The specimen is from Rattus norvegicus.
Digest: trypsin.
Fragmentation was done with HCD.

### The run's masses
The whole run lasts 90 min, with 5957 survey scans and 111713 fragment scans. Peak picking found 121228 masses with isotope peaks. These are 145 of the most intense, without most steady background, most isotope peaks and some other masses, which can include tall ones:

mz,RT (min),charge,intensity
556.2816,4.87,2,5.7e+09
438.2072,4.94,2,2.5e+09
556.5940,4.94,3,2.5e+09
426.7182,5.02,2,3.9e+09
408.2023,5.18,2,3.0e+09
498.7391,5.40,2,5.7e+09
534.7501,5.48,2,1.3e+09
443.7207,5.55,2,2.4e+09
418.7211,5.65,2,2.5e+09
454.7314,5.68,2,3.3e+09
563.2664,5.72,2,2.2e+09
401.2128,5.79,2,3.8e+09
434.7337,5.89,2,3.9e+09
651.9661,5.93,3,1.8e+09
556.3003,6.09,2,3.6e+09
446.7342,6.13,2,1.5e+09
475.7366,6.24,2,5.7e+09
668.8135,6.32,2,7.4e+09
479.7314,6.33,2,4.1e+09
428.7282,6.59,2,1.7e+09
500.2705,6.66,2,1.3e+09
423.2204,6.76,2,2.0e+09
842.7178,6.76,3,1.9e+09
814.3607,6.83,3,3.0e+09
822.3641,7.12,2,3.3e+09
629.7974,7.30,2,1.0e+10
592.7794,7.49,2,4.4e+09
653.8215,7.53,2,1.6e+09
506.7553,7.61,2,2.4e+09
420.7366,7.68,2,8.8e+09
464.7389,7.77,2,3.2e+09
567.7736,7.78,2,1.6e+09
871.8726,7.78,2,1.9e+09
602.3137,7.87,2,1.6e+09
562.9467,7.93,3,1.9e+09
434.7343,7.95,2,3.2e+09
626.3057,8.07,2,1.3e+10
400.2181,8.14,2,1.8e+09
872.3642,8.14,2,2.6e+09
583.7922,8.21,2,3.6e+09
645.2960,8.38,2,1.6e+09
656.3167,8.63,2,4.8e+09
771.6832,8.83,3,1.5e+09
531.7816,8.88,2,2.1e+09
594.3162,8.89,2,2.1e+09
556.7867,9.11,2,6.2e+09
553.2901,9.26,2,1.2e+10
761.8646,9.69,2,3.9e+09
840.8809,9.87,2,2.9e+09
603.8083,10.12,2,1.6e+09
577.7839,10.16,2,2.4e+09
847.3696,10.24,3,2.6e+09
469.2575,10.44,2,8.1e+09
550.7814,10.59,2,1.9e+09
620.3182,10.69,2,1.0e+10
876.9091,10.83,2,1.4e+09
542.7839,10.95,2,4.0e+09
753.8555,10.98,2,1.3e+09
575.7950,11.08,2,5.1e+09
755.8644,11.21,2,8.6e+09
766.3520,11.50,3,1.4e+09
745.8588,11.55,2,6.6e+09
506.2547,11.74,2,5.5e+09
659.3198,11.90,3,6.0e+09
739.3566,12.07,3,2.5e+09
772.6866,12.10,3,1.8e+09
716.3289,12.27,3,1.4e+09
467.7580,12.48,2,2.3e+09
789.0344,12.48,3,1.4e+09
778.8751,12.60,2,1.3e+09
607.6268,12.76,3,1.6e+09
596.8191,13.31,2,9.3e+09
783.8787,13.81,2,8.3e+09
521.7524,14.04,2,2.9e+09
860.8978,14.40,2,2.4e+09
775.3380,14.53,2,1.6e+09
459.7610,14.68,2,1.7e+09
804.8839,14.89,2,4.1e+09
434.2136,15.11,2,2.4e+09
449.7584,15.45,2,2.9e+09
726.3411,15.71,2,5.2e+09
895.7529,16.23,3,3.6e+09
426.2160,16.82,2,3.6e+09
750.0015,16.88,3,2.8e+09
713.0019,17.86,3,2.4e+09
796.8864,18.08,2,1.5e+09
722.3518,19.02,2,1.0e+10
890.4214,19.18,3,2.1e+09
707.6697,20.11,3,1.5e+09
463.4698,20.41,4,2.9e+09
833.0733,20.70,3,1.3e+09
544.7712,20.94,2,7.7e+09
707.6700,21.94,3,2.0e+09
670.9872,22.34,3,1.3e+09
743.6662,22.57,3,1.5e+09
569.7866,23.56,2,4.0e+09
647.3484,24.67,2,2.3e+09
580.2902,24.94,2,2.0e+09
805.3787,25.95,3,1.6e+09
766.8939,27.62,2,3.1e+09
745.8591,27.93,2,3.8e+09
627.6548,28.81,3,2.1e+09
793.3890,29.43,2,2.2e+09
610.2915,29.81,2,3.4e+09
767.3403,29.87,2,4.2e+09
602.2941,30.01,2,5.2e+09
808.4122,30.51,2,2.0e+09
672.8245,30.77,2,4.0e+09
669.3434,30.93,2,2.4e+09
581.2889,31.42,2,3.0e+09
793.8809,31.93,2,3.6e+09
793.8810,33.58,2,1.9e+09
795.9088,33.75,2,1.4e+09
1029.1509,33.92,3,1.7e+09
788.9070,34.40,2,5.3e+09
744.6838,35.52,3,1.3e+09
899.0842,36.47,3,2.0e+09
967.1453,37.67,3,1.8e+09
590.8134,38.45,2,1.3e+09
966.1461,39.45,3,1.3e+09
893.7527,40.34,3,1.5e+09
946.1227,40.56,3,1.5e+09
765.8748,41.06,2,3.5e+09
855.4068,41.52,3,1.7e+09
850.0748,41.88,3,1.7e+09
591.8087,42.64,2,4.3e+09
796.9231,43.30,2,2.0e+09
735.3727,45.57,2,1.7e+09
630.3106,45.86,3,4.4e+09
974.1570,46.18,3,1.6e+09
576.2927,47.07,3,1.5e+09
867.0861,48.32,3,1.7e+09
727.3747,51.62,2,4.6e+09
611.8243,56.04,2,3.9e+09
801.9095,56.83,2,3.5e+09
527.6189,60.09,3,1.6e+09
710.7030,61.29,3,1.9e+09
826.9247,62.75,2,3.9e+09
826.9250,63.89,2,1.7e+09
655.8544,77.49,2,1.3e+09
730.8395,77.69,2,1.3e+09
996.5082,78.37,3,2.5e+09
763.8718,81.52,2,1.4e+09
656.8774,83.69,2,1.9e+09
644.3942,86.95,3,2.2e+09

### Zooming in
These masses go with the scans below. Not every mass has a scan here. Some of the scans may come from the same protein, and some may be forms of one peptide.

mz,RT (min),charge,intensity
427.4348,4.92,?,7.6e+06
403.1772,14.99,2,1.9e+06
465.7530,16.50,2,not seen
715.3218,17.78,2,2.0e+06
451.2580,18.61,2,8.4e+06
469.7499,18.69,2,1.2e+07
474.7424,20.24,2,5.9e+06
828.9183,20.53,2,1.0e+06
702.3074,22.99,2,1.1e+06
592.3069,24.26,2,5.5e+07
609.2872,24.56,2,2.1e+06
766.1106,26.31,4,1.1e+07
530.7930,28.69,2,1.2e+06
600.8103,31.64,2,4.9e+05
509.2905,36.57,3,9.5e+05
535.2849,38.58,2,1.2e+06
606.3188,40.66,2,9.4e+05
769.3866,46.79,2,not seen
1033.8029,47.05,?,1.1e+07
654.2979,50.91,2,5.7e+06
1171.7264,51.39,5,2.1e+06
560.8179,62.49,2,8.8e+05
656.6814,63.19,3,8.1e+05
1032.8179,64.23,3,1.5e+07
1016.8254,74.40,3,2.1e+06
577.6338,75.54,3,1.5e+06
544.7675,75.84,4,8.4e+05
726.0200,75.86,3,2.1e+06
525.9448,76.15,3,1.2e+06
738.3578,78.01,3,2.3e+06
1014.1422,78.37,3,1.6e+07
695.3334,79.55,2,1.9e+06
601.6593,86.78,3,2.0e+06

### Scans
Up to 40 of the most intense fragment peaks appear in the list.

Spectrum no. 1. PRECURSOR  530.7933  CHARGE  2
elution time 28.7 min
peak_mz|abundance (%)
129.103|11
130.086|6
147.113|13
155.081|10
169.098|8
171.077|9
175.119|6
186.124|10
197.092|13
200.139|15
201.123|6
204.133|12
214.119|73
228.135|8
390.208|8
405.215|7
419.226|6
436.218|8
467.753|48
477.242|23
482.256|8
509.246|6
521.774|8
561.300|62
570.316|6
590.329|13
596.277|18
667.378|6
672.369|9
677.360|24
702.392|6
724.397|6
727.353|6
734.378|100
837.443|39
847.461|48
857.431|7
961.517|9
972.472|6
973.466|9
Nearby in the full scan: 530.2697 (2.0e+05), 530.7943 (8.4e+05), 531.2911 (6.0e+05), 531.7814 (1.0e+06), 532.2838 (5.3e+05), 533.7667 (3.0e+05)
Proposed sequence: VNIGSLSTGGR
ID confidence: 0.99
Other contenders: none found
Protein: Eukaryotic translation initiation factor 2 subunit 3, X-linked (Eif2s3, P81795) (or a close relative)
Ion assignments: 175.119 [y1], 186.124 [a2], 197.092 [b2-NH3], 200.139 [internal NI-CO], 201.123 [internal SL], 214.119 [b2], 228.135 [internal NI], 390.208 [y4], 477.242 [y5], 590.329 [y6], 677.360 [y7], 734.378 [y8], 847.461 [y9], 961.517 [y10]

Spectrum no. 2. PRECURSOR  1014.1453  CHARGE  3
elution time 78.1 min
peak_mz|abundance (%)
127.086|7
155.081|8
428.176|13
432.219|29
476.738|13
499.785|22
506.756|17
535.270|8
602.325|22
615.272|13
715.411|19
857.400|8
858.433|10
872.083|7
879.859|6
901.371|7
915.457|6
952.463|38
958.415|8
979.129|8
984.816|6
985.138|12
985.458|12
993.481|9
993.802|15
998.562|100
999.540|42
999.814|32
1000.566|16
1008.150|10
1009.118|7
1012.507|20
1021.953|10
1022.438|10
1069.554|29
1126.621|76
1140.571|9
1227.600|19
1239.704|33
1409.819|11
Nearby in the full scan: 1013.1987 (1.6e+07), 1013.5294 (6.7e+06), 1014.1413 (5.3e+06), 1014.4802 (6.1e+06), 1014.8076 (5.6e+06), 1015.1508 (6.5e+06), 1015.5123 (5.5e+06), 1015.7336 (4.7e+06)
Proposed sequence: GDQ(deam)GLAGFPGSPGEKGEKGSAGTPGMPGSPGPR selected as M+2
ID confidence: 0.45
Other contenders: GDQGLAGFPGSPGEKGEKGSAGTPGMPGSPGPR selected as M+3 (0.10)
Either deamidation, or the instrument picked a heavier isotope.
Protein: Collagen type IV alpha 1 chain (Col4a1, F1MA59), if the peptide is right
Ion assignments under the best match: 476.738 [y10 2+], 857.400 [b18 2+], 952.463 [y10], 993.481 [b22 2+]

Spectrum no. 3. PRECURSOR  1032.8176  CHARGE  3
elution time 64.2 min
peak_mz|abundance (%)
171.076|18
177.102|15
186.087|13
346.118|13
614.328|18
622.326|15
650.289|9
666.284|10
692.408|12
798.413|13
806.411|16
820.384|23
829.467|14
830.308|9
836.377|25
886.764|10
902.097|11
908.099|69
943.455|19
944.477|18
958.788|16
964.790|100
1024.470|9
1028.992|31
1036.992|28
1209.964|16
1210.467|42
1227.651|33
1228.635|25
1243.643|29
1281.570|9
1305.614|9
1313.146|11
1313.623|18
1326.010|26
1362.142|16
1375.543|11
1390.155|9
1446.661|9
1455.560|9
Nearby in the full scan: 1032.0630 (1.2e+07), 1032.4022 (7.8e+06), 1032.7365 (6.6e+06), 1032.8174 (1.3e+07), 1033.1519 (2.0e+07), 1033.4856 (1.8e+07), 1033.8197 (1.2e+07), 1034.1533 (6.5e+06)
Proposed sequence: GFP(ox)GPPGP(ox)DGLP(ox)GSM(ox)GP(ox)P(ox)GTPSVDHGFLVTR
ID confidence: 0.10
Other contenders: GFP(ox)GP(ox)PGPDGLP(ox)GSM(ox)GP(ox)P(ox)GTPSVDHGFLVTR (0.10); GFP(ox)GP(ox)P(ox)GPDGLP(ox)GSMGP(ox)P(ox)GTPSVDHGFLVTR (0.05); GFP(ox)GPP(ox)GP(ox)DGLP(ox)GSMGP(ox)P(ox)GTPSVDHGFLVTR (0.05)
The fragments leave the site open.
Protein: Collagen type IV alpha 1 chain (Col4a1, F1MA59), if the peptide is right
Ion assignments under the best match: 177.102 [a2], 614.328 [y11 2+], 692.408 [y6], 806.411 [y15 2+], 829.467 [y7], 943.455 [y18-NH3 2+], 944.477 [y8], 964.790 [y29 3+], 1024.470 [b11], 1036.992 [y20 2+], 1227.651 [y11], 1281.570 [b14], 1390.155 [y28 2+], 1446.661 [y29 2+]

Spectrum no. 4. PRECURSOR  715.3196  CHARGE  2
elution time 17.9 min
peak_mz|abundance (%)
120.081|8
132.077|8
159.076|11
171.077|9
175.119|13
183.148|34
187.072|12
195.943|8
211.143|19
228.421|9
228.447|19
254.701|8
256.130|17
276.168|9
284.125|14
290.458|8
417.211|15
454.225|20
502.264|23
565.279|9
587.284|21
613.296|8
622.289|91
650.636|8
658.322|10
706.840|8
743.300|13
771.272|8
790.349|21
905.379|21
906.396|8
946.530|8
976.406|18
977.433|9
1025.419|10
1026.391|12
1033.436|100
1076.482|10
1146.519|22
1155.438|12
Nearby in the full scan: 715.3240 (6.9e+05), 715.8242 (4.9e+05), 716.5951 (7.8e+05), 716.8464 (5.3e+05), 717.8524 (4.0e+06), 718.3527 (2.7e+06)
Proposed sequence: ADPLGADC(cam)QPETR
ID confidence: 0.99
Other contenders: none found
Protein: Heparan-alpha-glucosaminide N-acetyltransferase (Hgsnat, A0A8I5ZT54)
Ion assignments: 159.076 [a2], 175.119 [y1], 183.148 [internal PL-CO], 187.072 [b2], 211.143 [internal PL], 256.130 [a3], 276.168 [y2], 284.125 [b3], 454.225 [b5], 502.264 [y4], 613.296 [y5-NH3], 622.289 [y11 2+], 790.349 [y6], 905.379 [y7], 976.406 [y8], 1025.419 [b10], 1033.436 [y9], 1146.519 [y10]

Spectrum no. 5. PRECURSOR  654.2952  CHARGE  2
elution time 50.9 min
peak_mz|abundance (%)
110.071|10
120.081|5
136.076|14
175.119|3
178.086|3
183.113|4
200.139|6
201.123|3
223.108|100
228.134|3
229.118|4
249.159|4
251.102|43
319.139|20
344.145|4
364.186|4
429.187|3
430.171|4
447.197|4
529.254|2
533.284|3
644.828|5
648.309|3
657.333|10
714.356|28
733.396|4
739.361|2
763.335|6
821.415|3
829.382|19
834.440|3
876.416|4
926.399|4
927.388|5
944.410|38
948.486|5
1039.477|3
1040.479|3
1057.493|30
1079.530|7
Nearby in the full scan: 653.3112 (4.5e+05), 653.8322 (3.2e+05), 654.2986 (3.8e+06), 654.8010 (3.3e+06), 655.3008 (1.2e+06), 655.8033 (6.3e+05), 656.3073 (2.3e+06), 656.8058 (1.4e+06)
Proposed sequence: SYLDDGPLQHY
ID confidence: 0.99
Other contenders: none found
Protein: Nicastrin (Ncstn, Q8CGU6)
Ion assignments: 110.071 [immonium H], 136.076 [immonium Y], 201.123 [internal LD-CO], 223.108 [a2], 229.118 [internal LD], 251.102 [b2], 319.139 [y2], 344.145 [internal LDD], 364.186 [b3], 429.187 [y3-H2O], 430.171 [y3-NH3], 447.197 [y3], 529.254 [y9 2+], 657.333 [y5], 714.356 [y6], 829.382 [y7], 926.399 [y8-H2O], 927.388 [y8-NH3], 944.410 [y8], 1039.477 [y9-H2O], 1040.479 [y9-H2O M+1], 1057.493 [y9]

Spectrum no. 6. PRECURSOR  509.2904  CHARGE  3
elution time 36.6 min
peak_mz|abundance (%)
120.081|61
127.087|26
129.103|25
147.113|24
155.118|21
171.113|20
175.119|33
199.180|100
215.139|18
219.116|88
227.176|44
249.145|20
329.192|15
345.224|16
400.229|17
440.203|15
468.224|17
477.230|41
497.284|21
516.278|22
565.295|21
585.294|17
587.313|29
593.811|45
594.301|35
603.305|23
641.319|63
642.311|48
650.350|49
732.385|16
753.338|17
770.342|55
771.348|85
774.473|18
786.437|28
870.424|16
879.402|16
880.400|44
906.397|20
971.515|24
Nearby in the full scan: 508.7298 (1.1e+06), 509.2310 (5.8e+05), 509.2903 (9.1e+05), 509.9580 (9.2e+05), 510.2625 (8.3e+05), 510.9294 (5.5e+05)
Proposed sequence: LLIGSANAAKPDLDK
ID confidence: 0.99
Other contenders: none found
Protein: Mitochondrial import receptor subunit TOM70 (Tomm70, Q75Q39)
Ion assignments: 129.103 [y1-H2O], 147.113 [y1], 199.180 [a2], 227.176 [b2], 565.295 [y11 2+], 585.294 [y12-NH3 2+], 593.811 [y12 2+], 650.350 [y13 2+], 786.437 [y7], 971.515 [y9]

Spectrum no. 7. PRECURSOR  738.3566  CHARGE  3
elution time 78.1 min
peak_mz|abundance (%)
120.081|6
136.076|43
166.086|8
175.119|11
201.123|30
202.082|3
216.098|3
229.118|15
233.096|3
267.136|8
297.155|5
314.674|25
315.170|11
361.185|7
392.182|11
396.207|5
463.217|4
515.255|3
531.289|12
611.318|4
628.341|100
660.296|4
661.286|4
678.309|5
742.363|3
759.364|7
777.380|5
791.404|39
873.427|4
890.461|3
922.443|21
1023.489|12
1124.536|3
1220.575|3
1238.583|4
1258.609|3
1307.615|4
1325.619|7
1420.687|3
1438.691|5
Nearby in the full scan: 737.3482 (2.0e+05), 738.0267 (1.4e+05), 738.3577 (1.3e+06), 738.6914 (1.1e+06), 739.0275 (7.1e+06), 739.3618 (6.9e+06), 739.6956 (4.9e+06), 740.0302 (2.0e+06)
Proposed sequence: not identified

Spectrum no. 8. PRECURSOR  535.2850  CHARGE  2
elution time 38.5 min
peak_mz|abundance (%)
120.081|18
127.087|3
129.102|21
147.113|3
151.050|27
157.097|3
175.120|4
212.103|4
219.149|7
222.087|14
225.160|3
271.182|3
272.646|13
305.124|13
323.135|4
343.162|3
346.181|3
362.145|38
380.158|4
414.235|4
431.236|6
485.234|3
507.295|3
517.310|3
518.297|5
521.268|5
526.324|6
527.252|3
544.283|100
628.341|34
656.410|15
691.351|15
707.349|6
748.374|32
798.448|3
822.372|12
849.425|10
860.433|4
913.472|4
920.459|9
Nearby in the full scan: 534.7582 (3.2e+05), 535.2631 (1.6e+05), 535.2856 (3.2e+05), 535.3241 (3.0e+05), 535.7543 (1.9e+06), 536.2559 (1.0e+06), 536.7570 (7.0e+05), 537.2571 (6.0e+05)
Proposed sequence: GVDGLPGEIGR
ID confidence: 0.65
Other contenders: none found
Protein: Collagen type IV alpha 1 chain (Col4a1, F1MA59), if the peptide is right
Ion assignments: 129.102 [a2], 157.097 [b2], 175.120 [y1], 521.268 [b6-H2O], 628.341 [y6], 798.448 [y8], 913.472 [y9]

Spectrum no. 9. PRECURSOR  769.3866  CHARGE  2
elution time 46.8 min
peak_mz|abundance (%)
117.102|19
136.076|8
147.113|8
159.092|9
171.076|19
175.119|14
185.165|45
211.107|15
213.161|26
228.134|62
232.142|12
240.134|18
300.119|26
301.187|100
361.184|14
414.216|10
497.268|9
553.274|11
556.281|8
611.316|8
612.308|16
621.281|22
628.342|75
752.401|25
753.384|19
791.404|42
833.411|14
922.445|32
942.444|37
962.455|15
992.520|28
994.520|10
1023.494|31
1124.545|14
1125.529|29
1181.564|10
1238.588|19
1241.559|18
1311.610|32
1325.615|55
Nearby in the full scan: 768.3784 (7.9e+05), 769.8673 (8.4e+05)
Proposed sequence: LLSGGSTMYPGIADR
ID confidence: 0.99
Other contenders: none found
Protein: a variant or close relative of Actin, cytoplasmic 1 (Actb, P60711)
Ion assignments: 136.076 [immonium Y], 175.119 [y1], 361.184 [y3], 497.268 [b6-H2O], 611.316 [y6-NH3], 628.342 [y6], 791.404 [y7], 922.445 [y8], 1023.494 [y9], 1311.610 [y13]

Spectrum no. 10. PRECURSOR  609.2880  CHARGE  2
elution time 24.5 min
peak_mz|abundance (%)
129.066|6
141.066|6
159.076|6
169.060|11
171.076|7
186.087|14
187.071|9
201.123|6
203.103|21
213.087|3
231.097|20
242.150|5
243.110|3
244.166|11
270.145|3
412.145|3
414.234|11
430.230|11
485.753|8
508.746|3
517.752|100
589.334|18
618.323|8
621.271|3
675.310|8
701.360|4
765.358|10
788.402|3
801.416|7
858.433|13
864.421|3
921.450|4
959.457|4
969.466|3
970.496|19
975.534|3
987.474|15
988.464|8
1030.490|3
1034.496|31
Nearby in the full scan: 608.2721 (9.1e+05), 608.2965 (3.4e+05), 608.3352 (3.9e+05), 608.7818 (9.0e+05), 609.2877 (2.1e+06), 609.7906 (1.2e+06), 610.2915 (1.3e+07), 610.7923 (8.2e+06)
Proposed sequence: TEEGPDPTFPK
ID confidence: 0.99
Other contenders: none found
Protein: Collagen type VI alpha 2 chain (Col6a2, A0A8I5Y5R7)
Ion assignments: 203.103 [a2], 213.087 [b2-H2O], 231.097 [b2], 244.166 [y2], 589.334 [y5], 801.416 [y7], 858.433 [y8], 969.466 [y9-H2O], 987.474 [y9]

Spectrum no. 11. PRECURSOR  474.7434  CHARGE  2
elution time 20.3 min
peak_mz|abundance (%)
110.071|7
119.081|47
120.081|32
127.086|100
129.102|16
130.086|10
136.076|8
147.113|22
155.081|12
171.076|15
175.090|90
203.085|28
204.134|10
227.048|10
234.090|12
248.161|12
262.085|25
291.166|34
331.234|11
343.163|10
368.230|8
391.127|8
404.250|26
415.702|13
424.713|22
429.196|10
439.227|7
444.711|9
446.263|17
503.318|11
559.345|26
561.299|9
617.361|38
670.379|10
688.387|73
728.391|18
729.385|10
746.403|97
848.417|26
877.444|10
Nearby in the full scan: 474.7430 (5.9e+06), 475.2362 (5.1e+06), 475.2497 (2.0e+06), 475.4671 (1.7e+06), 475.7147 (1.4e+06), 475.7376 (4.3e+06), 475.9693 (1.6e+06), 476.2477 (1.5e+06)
Proposed sequence: AMENVLSGK
ID confidence: 0.99
Other contenders: none found
Protein: NADH dehydrogenase [ubiquinone] 1 alpha subcomplex subunit 2 (Ndufa2, D3ZS58)
Ion assignments: 129.102 [y1-H2O], 130.086 [y1-NH3], 147.113 [y1], 175.090 [a2], 203.085 [b2], 204.134 [y2], 291.166 [y3], 343.163 [internal ENV], 404.250 [y4], 439.227 [y8 2+], 503.318 [y5], 617.361 [y6], 728.391 [y7-H2O], 746.403 [y7], 877.444 [y8]

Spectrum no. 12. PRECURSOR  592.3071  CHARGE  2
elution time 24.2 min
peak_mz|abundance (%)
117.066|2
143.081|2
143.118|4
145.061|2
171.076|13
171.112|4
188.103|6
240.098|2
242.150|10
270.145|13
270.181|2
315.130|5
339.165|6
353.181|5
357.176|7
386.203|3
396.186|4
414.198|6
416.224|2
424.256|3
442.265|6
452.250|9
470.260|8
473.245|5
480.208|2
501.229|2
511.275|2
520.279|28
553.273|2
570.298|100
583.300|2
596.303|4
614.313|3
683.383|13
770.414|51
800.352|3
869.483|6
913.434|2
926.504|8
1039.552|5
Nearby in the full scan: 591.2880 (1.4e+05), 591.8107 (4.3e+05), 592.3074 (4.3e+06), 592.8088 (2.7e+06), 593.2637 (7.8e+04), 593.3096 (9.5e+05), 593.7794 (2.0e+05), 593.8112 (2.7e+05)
Proposed sequence: GSP(ox)GVSLPGPSGR
ID confidence: 0.90
Other contenders: none found
Protein: Collagen type IV alpha 1 chain (Col4a1, F1MA59)
Ion assignments: 117.066 [a2], 143.081 [internal P(ox)G-CO], 145.061 [b2], 171.076 [internal P(ox)G], 240.098 [b3-H2O], 270.145 [internal P(ox)GV], 315.130 [b4], 339.165 [internal PGPS], 357.176 [internal SP(ox)GV], 386.203 [a5], 396.186 [b5-H2O], 414.198 [b5], 416.224 [y4], 470.260 [internal P(ox)GVSL], 473.245 [y5], 501.229 [b6], 511.275 [y11-H2O 2+], 520.279 [y11 2+], 553.273 [y6-NH3], 570.298 [y6], 583.300 [precursor-H2O 2+], 596.303 [b7-H2O], 614.313 [b7], 683.383 [y7], 770.414 [y8], 869.483 [y9], 926.504 [y10], 1039.552 [y11]

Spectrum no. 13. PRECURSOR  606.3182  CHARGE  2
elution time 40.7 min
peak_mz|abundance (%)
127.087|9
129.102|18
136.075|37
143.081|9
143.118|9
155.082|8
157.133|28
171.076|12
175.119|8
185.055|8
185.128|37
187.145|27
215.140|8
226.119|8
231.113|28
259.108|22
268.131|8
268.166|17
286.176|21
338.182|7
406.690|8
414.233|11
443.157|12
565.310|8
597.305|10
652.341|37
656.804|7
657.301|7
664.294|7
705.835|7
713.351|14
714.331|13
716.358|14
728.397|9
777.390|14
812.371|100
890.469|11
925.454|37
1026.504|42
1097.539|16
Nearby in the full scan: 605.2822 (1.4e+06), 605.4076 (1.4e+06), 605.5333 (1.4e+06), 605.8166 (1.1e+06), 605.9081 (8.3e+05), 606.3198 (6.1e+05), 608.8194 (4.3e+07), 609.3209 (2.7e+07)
Proposed sequence: LATLC(cam)SNLYR selected as M+1
ID confidence: 0.99
Other contenders: none found
Protein: Schlafen family member 5 (Slfn5, A0A096MK60)
Ion assignments: 136.075 [immonium Y], 157.133 [a2], 175.119 [y1], 185.128 [b2], 187.145 [internal TL-CO], 215.140 [internal TL], 268.166 [b3-H2O], 286.176 [b3], 338.182 [y2], 406.690 [y6 2+], 565.310 [y4], 597.305 [precursor-NH3 2+], 652.341 [y5], 812.371 [y6], 925.454 [y7], 1026.504 [y8], 1097.539 [y9]

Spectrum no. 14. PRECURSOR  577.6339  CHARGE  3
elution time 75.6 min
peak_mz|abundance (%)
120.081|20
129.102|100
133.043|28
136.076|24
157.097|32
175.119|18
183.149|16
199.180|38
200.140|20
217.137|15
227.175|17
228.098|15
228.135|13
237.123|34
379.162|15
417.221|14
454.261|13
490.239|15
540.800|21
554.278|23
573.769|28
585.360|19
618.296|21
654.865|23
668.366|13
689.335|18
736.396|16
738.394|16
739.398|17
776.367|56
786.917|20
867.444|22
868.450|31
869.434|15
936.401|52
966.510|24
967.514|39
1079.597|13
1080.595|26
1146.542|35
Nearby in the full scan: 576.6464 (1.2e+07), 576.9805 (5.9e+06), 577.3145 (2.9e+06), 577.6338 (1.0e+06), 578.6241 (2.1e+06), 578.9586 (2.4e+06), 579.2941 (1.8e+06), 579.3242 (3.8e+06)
Proposed sequence: LLGSTIPLC(cam)SAQWER
ID confidence: 0.99
Other contenders: none found
Protein: Carnitine O-palmitoyltransferase 1, liver isoform (Cpt1a, P32198)
Ion assignments: 133.043 [immonium C(cam)], 175.119 [y1], 199.180 [a2], 227.175 [b2], 454.261 [b5-H2O], 490.239 [y3], 573.769 [y9 2+], 585.360 [b6], 618.296 [y4], 689.335 [y5], 776.367 [y6], 936.401 [y7], 1146.542 [y9]
Probably mixed in: GVTYNIIVEALHNQR (3+, m/z 576.31): 157.097 [b2], 417.221 [y3], 554.278 [y4], 867.444 [y7], 966.510 [y8], 1079.597 [y9]

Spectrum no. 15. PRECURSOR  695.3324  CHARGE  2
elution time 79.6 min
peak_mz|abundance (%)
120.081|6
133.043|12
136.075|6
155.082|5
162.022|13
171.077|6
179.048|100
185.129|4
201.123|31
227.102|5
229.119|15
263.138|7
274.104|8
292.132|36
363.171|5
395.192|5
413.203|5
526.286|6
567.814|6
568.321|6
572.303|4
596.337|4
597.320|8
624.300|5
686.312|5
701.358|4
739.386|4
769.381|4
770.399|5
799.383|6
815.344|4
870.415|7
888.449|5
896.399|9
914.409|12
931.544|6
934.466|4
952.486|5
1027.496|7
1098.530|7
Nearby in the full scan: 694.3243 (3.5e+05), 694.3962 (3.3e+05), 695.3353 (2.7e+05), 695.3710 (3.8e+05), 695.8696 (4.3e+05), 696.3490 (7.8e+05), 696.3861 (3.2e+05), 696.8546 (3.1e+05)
Proposed sequence: DITGDPESVLALC(cam)
ID confidence: 0.99
Other contenders: none found
Protein: Collagen type VI alpha 2 chain (Col6a2, A0A8I5Y5R7)
Ion assignments: 133.043 [immonium C(cam)], 179.048 [y1], 185.129 [internal LA], 201.123 [a2], 227.102 [internal PE], 229.119 [b2], 274.104 [internal TGD], 292.132 [y2], 363.171 [y3], 413.203 [internal PESV], 526.286 [internal PESVL], 597.320 [internal PESVLA], 815.344 [b8], 888.449 [y8], 896.399 [b9-H2O], 914.409 [b9], 1027.496 [b10], 1098.530 [b11]

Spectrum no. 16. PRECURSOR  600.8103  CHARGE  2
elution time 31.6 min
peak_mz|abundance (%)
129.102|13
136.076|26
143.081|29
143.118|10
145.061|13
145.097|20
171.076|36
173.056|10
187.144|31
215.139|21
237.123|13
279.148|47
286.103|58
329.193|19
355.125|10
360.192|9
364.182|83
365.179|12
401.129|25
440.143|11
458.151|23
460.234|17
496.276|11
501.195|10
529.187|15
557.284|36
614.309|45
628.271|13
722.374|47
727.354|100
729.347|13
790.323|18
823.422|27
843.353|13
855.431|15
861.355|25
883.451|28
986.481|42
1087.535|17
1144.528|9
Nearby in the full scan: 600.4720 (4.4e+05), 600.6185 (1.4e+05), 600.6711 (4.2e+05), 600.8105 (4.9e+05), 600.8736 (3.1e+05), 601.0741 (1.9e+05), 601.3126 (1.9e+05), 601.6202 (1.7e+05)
Proposed sequence: ITYTPESVYK
ID confidence: 0.99
Other contenders: none found
Protein: Schlafen family member 5 (Slfn5, A0A096MK60)
Ion assignments: 129.102 [y1-H2O], 136.076 [immonium Y], 187.144 [a2], 215.139 [b2], 360.192 [b3-H2O], 496.276 [y4], 722.374 [y6], 823.422 [y7], 986.481 [y8], 1087.535 [y9]

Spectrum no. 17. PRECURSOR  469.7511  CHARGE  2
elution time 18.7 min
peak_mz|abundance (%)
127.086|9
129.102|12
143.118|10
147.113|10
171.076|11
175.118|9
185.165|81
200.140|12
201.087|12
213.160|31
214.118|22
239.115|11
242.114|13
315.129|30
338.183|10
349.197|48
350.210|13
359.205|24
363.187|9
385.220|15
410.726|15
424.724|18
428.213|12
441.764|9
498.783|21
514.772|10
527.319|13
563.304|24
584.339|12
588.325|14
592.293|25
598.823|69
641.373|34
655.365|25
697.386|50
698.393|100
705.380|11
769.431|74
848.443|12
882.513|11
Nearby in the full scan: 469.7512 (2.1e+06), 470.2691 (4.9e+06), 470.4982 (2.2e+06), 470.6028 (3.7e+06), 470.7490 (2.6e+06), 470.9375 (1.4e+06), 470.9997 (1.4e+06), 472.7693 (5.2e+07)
Proposed sequence: unassigned

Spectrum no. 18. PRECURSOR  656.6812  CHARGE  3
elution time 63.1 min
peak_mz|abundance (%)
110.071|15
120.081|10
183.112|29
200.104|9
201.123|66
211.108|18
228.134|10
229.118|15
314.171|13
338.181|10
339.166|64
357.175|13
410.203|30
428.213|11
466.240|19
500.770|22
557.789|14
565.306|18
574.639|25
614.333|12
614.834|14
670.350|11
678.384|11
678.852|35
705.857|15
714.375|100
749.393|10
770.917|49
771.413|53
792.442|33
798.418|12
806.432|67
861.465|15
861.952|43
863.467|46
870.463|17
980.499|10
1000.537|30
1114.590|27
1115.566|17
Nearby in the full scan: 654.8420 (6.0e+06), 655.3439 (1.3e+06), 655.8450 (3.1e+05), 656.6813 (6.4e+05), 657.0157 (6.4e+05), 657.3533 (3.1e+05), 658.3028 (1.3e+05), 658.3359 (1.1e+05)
Proposed sequence: EVQALAELNHANIVQYR
ID confidence: 0.99
Other contenders: none found
Protein: Interferon-induced, double-stranded RNA-activated protein kinase (Eif2ak2, Q63184)
Ion assignments: 110.071 [immonium H], 200.104 [internal QA], 201.123 [a2], 211.108 [b2-H2O], 228.134 [internal VQ], 229.118 [b2], 314.171 [internal LAE], 338.181 [y2], 339.166 [b3-H2O], 357.175 [b3], 410.203 [b4-H2O], 428.213 [b4], 466.240 [y3], 500.770 [y8 2+], 557.789 [y9 2+], 565.306 [y4], 614.333 [y10 2+], 614.834 [y10 2+ M+1], 678.384 [y5], 678.852 [y11 2+], 705.857 [y12-NH3 2+], 714.375 [y12 2+], 770.917 [y13 2+], 771.413 [y13 2+ M+1], 792.442 [y6], 806.432 [y14 2+], 861.465 [y15-H2O 2+], 861.952 [y15-NH3 2+], 863.467 [y7], 870.463 [y15 2+], 1000.537 [y8]

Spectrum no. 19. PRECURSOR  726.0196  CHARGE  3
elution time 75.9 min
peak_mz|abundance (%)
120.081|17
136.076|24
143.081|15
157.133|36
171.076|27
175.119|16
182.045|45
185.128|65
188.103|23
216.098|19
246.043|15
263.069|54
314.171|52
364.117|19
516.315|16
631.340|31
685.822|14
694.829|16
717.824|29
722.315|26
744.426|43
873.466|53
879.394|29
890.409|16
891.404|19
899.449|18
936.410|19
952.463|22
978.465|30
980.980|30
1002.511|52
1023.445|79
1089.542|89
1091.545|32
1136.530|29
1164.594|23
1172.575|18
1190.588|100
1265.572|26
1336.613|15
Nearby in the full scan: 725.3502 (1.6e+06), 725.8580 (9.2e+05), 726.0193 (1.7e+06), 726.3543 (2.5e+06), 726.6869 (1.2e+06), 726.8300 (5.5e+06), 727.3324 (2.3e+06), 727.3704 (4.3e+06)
Proposed sequence: NTYDNVQHIIVDEAQNFR
ID confidence: 0.90
Other contenders: none found
Protein: Schlafen family member 5 (Slfn5, A0A096MK60)
Ion assignments: 120.081 [immonium F], 136.076 [immonium Y], 175.119 [y1], 188.103 [a2], 216.098 [b2], 879.394 [y7], 899.449 [y15 2+], 978.465 [y8], 980.980 [y16 2+], 1091.545 [y9]
Probably mixed in: LAEISDVWEEMK (2+, m/z 725.35): 185.128 [b2], 314.171 [b3], 722.315 [y5], 936.410 [y7], 1023.445 [y8], 1136.530 [y9], 1265.572 [y10], 1336.613 [y11]

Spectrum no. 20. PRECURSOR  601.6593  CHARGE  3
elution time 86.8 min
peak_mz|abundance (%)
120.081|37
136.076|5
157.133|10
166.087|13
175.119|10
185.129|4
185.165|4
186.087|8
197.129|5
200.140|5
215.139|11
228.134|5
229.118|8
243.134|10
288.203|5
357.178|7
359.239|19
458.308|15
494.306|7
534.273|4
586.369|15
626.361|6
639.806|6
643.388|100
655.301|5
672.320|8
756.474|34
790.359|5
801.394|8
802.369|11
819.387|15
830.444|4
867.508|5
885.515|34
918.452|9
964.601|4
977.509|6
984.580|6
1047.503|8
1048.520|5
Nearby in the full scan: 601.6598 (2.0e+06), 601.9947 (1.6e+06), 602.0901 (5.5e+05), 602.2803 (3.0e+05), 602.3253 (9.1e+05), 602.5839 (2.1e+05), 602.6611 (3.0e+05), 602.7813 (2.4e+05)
Proposed sequence: LENIDSFVELGQVALR
ID confidence: 0.99
Other contenders: none found
Protein: Nicastrin (Ncstn, Q8CGU6)
Ion assignments: 120.081 [immonium F], 157.133 [internal AL-CO], 175.119 [y1], 185.129 [internal AL], 186.087 [internal GQ], 200.140 [internal NI-CO], 215.139 [a2], 228.134 [internal NI], 229.118 [internal ID], 243.134 [b2], 288.203 [y2], 357.178 [b3], 359.239 [y3], 458.308 [y4], 586.369 [y5], 626.361 [y6-NH3], 643.388 [y6], 655.301 [b6-NH3], 672.320 [b6], 756.474 [y7], 802.369 [b7-NH3], 819.387 [b7], 867.508 [y8-H2O], 885.515 [y8], 918.452 [b8], 984.580 [y9], 1047.503 [b9]

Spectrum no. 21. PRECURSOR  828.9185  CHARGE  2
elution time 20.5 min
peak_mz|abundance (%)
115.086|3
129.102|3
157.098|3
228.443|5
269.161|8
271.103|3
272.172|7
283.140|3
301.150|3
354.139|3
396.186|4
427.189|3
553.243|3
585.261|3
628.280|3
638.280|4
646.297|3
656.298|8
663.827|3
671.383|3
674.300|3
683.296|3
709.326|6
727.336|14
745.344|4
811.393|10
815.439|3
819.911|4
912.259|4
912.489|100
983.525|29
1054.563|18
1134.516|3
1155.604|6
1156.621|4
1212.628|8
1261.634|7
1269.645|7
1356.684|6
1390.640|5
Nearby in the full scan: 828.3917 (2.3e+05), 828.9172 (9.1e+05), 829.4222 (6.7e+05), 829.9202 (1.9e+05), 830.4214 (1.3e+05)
Proposed sequence: GVGSSGGTAAPGSGAGTLPR
ID confidence: 0.99
Other contenders: none found
Protein: Mitochondrial import receptor subunit TOM70 (Tomm70, Q75Q39)
Ion assignments: 129.102 [a2], 157.098 [b2], 272.172 [y2], 283.140 [b4-H2O], 301.150 [b4], 427.189 [b6-H2O], 585.261 [b8-H2O], 656.298 [b9-H2O], 671.383 [y7], 674.300 [b9], 727.336 [b10-H2O], 745.344 [b10], 815.439 [y9], 819.911 [precursor-H2O 2+], 912.489 [y10], 983.525 [y11], 1054.563 [y12], 1155.604 [y13], 1212.628 [y14], 1269.645 [y15], 1356.684 [y16]

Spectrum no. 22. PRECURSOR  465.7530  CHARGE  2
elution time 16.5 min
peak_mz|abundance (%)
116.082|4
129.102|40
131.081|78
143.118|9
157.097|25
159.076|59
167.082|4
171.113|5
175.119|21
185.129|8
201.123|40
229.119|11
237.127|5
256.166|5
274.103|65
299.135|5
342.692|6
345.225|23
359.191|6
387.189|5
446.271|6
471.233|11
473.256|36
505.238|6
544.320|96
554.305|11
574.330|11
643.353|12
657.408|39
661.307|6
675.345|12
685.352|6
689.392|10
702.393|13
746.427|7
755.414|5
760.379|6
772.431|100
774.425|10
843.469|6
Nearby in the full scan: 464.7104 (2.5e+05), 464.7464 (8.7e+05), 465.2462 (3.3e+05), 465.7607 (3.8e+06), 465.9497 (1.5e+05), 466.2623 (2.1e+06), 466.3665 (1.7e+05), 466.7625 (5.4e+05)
Proposed sequence: SADLAQGIR
ID confidence: 0.99
Other contenders: none found
Protein: Schlafen family member 5 (Slfn5, A0A096MK60)
Ion assignments: 131.081 [a2], 143.118 [internal GI-CO], 159.076 [b2], 171.113 [internal GI], 175.119 [y1], 185.129 [internal LA], 201.123 [internal DL-CO], 229.119 [internal DL], 274.103 [b3], 345.225 [y3], 359.191 [a4], 387.189 [b4], 544.320 [y5], 657.408 [y6], 772.431 [y7], 843.469 [y8]

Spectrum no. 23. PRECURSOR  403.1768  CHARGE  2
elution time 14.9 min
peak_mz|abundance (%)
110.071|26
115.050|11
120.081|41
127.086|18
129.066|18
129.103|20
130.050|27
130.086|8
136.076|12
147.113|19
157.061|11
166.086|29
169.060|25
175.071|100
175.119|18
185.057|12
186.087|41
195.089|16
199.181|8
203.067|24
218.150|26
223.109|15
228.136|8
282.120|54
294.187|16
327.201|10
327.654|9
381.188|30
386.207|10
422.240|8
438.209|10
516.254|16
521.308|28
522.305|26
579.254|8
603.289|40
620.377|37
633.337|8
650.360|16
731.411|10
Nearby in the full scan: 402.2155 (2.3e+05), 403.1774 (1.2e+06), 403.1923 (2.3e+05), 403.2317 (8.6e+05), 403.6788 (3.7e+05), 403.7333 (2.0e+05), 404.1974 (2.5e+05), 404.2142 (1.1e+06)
Proposed sequence: DSSGHVGF
ID confidence: 0.95
Other contenders: none found
Protein: Syntenin-1 (Sdcbp, Q9JI92)
Ion assignments: 110.071 [immonium H], 120.081 [immonium F], 166.086 [y1], 175.071 [a2], 185.057 [b2-H2O], 203.067 [b2], 223.109 [y2], 282.120 [internal SGH], 381.188 [internal SGHV], 516.254 [y5], 603.289 [y6]

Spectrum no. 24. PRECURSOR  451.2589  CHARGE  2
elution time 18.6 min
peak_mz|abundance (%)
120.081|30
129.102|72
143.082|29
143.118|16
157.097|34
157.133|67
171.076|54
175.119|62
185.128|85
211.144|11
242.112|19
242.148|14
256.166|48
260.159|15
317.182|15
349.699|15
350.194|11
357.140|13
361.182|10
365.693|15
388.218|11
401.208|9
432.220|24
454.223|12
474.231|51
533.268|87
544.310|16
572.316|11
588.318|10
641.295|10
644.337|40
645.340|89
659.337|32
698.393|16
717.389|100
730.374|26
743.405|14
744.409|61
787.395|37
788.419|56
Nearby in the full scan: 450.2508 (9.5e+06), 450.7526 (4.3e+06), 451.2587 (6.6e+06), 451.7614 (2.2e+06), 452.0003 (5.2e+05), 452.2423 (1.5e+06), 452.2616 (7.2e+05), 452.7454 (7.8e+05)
Proposed sequence: LAALTAADR
ID confidence: 0.95
Other contenders: none found
Protein: Carnitine O-palmitoyltransferase 1, liver isoform (Cpt1a, P32198)
Ion assignments: 143.082 [internal AA], 157.133 [a2], 175.119 [y1], 185.128 [b2], 256.166 [b3], 350.194 [y7-H2O 2+], 361.182 [y3], 432.220 [y4], 533.268 [y5], 717.389 [y7], 788.419 [y8]

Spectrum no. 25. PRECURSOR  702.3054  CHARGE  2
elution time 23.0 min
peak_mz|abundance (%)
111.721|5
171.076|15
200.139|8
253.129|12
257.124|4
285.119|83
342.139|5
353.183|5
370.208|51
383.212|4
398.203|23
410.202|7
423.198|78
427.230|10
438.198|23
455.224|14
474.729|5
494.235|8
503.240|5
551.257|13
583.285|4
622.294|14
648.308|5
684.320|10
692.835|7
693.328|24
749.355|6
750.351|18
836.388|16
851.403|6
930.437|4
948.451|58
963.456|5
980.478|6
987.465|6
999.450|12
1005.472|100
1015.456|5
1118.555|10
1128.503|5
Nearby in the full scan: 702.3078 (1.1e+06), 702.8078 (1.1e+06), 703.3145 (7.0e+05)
Proposed sequence: SSTEYSTWAESR
ID confidence: 0.90
Other contenders: none found
Protein: Nicastrin (Ncstn, Q8CGU6)
Ion assignments: 648.308 [y5], 749.355 [y6], 836.388 [y7], 999.450 [y8]

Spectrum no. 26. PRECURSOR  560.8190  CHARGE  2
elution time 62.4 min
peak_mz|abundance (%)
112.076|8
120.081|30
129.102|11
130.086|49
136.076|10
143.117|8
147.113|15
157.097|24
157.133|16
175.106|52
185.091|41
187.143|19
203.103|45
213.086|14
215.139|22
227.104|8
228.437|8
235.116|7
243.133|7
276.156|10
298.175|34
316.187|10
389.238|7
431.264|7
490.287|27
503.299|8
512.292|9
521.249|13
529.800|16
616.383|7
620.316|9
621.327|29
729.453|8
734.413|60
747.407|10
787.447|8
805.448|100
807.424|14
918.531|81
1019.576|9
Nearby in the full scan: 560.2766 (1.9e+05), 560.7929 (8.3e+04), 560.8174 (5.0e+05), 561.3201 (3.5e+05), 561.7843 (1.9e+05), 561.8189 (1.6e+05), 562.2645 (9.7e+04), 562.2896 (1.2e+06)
Proposed sequence: TTLALMTLEK
ID confidence: 0.99
Other contenders: none found
Protein: Schlafen family member 5 (Slfn5, A0A096MK60)
Ion assignments: 129.102 [y1-H2O], 130.086 [y1-NH3], 147.113 [y1], 175.106 [a2], 185.091 [b2-H2O], 187.143 [internal TL-CO], 203.103 [b2], 215.139 [internal TL], 243.133 [internal LE], 276.156 [y2], 298.175 [b3-H2O], 316.187 [b3], 389.238 [y3], 490.287 [y4], 621.327 [y5], 734.413 [y6], 805.448 [y7], 918.531 [y8], 1019.576 [y9]

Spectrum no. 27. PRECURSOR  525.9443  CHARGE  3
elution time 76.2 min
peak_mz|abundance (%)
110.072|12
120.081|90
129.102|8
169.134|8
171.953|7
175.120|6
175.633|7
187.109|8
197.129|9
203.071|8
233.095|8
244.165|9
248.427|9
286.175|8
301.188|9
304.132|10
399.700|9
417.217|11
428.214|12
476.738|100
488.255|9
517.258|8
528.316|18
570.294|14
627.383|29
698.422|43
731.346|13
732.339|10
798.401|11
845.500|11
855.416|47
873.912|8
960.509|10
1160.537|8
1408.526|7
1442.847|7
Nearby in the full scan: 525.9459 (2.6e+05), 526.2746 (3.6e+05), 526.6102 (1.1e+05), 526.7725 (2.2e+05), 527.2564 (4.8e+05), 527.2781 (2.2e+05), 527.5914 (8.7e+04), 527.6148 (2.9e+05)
Proposed sequence: MTALAQDFAVNLGPK
ID confidence: 0.99
Other contenders: none found
Protein: Carnitine O-palmitoyltransferase 1, liver isoform (Cpt1a, P32198)
Ion assignments: 120.081 [immonium F], 129.102 [y1-H2O], 233.095 [b2], 244.165 [y2], 286.175 [internal TAL], 301.188 [y3], 304.132 [b3], 417.217 [b4], 428.214 [internal LAQD], 488.255 [b5], 528.316 [y5], 627.383 [y6], 698.422 [y7], 731.346 [b7], 845.500 [y8], 960.509 [y9]

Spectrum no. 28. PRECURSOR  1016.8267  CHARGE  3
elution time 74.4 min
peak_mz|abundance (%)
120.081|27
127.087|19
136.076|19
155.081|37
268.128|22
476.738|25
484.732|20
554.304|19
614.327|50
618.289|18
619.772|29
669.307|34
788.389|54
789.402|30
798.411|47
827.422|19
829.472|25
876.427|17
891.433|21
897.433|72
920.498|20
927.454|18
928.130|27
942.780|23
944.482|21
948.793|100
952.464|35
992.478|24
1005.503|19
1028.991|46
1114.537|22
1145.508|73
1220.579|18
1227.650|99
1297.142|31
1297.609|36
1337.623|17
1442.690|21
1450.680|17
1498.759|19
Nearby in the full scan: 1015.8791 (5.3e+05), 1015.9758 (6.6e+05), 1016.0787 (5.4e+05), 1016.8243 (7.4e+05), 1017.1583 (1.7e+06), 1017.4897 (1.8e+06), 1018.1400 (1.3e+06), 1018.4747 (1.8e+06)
Proposed sequence: GFPGPPGPDGLP(ox)GSM(ox)GPP(ox)GTPSVDHGFLVTR
ID confidence: 0.35
Other contenders: none found
Protein: Collagen type IV alpha 1 chain (Col4a1, F1MA59), if the peptide is right
Ion assignments: 120.081 [immonium F], 268.128 [internal GPP(ox)], 614.327 [y11 2+], 789.402 [y15-H2O 2+], 798.411 [y15 2+], 829.472 [y7], 891.433 [y17-H2O 2+], 927.454 [y8-NH3], 944.482 [y8], 948.793 [y29 3+], 992.478 [b11], 1028.991 [y20 2+], 1227.650 [y11], 1297.142 [y26 2+], 1337.623 [b28 2+], 1498.759 [y14]

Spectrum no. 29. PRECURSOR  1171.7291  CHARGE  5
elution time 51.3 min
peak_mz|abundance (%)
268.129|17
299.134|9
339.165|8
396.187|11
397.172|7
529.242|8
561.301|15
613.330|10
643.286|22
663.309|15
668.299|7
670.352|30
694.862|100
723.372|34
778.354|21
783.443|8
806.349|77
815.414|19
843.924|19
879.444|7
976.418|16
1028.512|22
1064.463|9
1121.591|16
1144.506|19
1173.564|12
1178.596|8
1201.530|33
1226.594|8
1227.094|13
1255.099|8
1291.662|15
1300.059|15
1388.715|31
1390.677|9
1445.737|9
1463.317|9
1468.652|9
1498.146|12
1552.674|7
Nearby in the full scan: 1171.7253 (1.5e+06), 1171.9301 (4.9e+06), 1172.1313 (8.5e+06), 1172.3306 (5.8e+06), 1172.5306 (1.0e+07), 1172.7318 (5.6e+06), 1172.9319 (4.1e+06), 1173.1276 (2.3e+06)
Proposed sequence: unassigned

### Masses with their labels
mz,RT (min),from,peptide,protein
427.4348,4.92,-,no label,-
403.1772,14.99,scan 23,DSSGHVGF,Sdcbp
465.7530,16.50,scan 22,SADLAQGIR,Slfn5
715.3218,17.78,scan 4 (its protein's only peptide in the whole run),ADPLGADC(cam)QPETR,Hgsnat (rests on one peptide)
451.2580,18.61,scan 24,LAALTAADR,Cpt1a
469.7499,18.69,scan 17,no label,-
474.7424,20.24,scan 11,AMENVLSGK,Ndufa2
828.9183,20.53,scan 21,GVGSSGGTAAPGSGAGTLPR,Tomm70
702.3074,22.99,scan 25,SSTEYSTWAESR,Ncstn
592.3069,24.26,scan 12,GSP(ox)GVSLPGPSGR,Col4a1
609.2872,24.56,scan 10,TEEGPDPTFPK,Col6a2
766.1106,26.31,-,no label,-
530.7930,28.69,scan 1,VNIGSLSTGGR,Eif2s3 (or a close relative)
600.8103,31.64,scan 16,ITYTPESVYK,Slfn5
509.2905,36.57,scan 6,LLIGSANAAKPDLDK,Tomm70
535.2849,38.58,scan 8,GVDGLPGEIGR (uncertain),"Col4a1, if the peptide is right"
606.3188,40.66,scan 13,LATLC(cam)SNLYR selected as M+1,Slfn5
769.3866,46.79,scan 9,LLSGGSTMYPGIADR,a variant or close relative of Actb
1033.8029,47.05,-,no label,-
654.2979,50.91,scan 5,SYLDDGPLQHY,Ncstn
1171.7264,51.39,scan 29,no label,-
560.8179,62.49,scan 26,TTLALMTLEK,Slfn5
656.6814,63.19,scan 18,EVQALAELNHANIVQYR,Eif2ak2
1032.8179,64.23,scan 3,GFP(ox)GPPGP(ox)DGLP(ox)GSM(ox)GP(ox)P(ox)GTPSVDHGFLVTR (only a guess),"Col4a1, if the peptide is right"
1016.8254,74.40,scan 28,GFPGPPGPDGLP(ox)GSM(ox)GPP(ox)GTPSVDHGFLVTR (only a guess),"Col4a1, if the peptide is right"
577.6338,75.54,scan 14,LLGSTIPLC(cam)SAQWER,Cpt1a
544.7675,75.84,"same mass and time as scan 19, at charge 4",NTYDNVQHIIVDEAQNFR,Slfn5
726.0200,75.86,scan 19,NTYDNVQHIIVDEAQNFR,Slfn5
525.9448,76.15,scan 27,MTALAQDFAVNLGPK,Cpt1a
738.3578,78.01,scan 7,no label,-
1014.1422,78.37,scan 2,GDQ(deam)GLAGFPGSPGEKGEKGSAGTPGMPGSPGPR selected as M+2 (only a guess),"Col4a1, if the peptide is right"
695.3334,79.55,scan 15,DITGDPESVLALC(cam),Col6a2
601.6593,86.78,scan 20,LENIDSFVELGQVALR,Ncstn

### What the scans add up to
- Scans 5, 20 and 25: 3 peptides of Nicastrin (Ncstn, Q8CGU6). These scans cover residues 355-370, 543-553 and 640-651 of its 708 residues.
- Scans 6 and 21: 2 peptides of Mitochondrial import receptor subunit TOM70 (Tomm70, Q75Q39). These scans cover residues 22-41 and 342-356 of its 610 residues.
- Scans 10 and 15: 2 peptides of Collagen type VI alpha 2 chain (Col6a2, A0A8I5Y5R7). These scans cover residues 844-854 and 914-926 of its 926 residues.
- Scans 13, 16, 19, 22 and 26: 5 peptides of Schlafen family member 5 (Slfn5, A0A096MK60). These scans cover residues 167-176, 253-261, 436-445, 636-645 and 687-704 of its 940 residues.
- Scans 14, 24 and 27: 3 peptides of Carnitine O-palmitoyltransferase 1, liver isoform (Cpt1a, P32198). These scans cover residues 202-216, 296-310 and 380-388 of its 773 residues.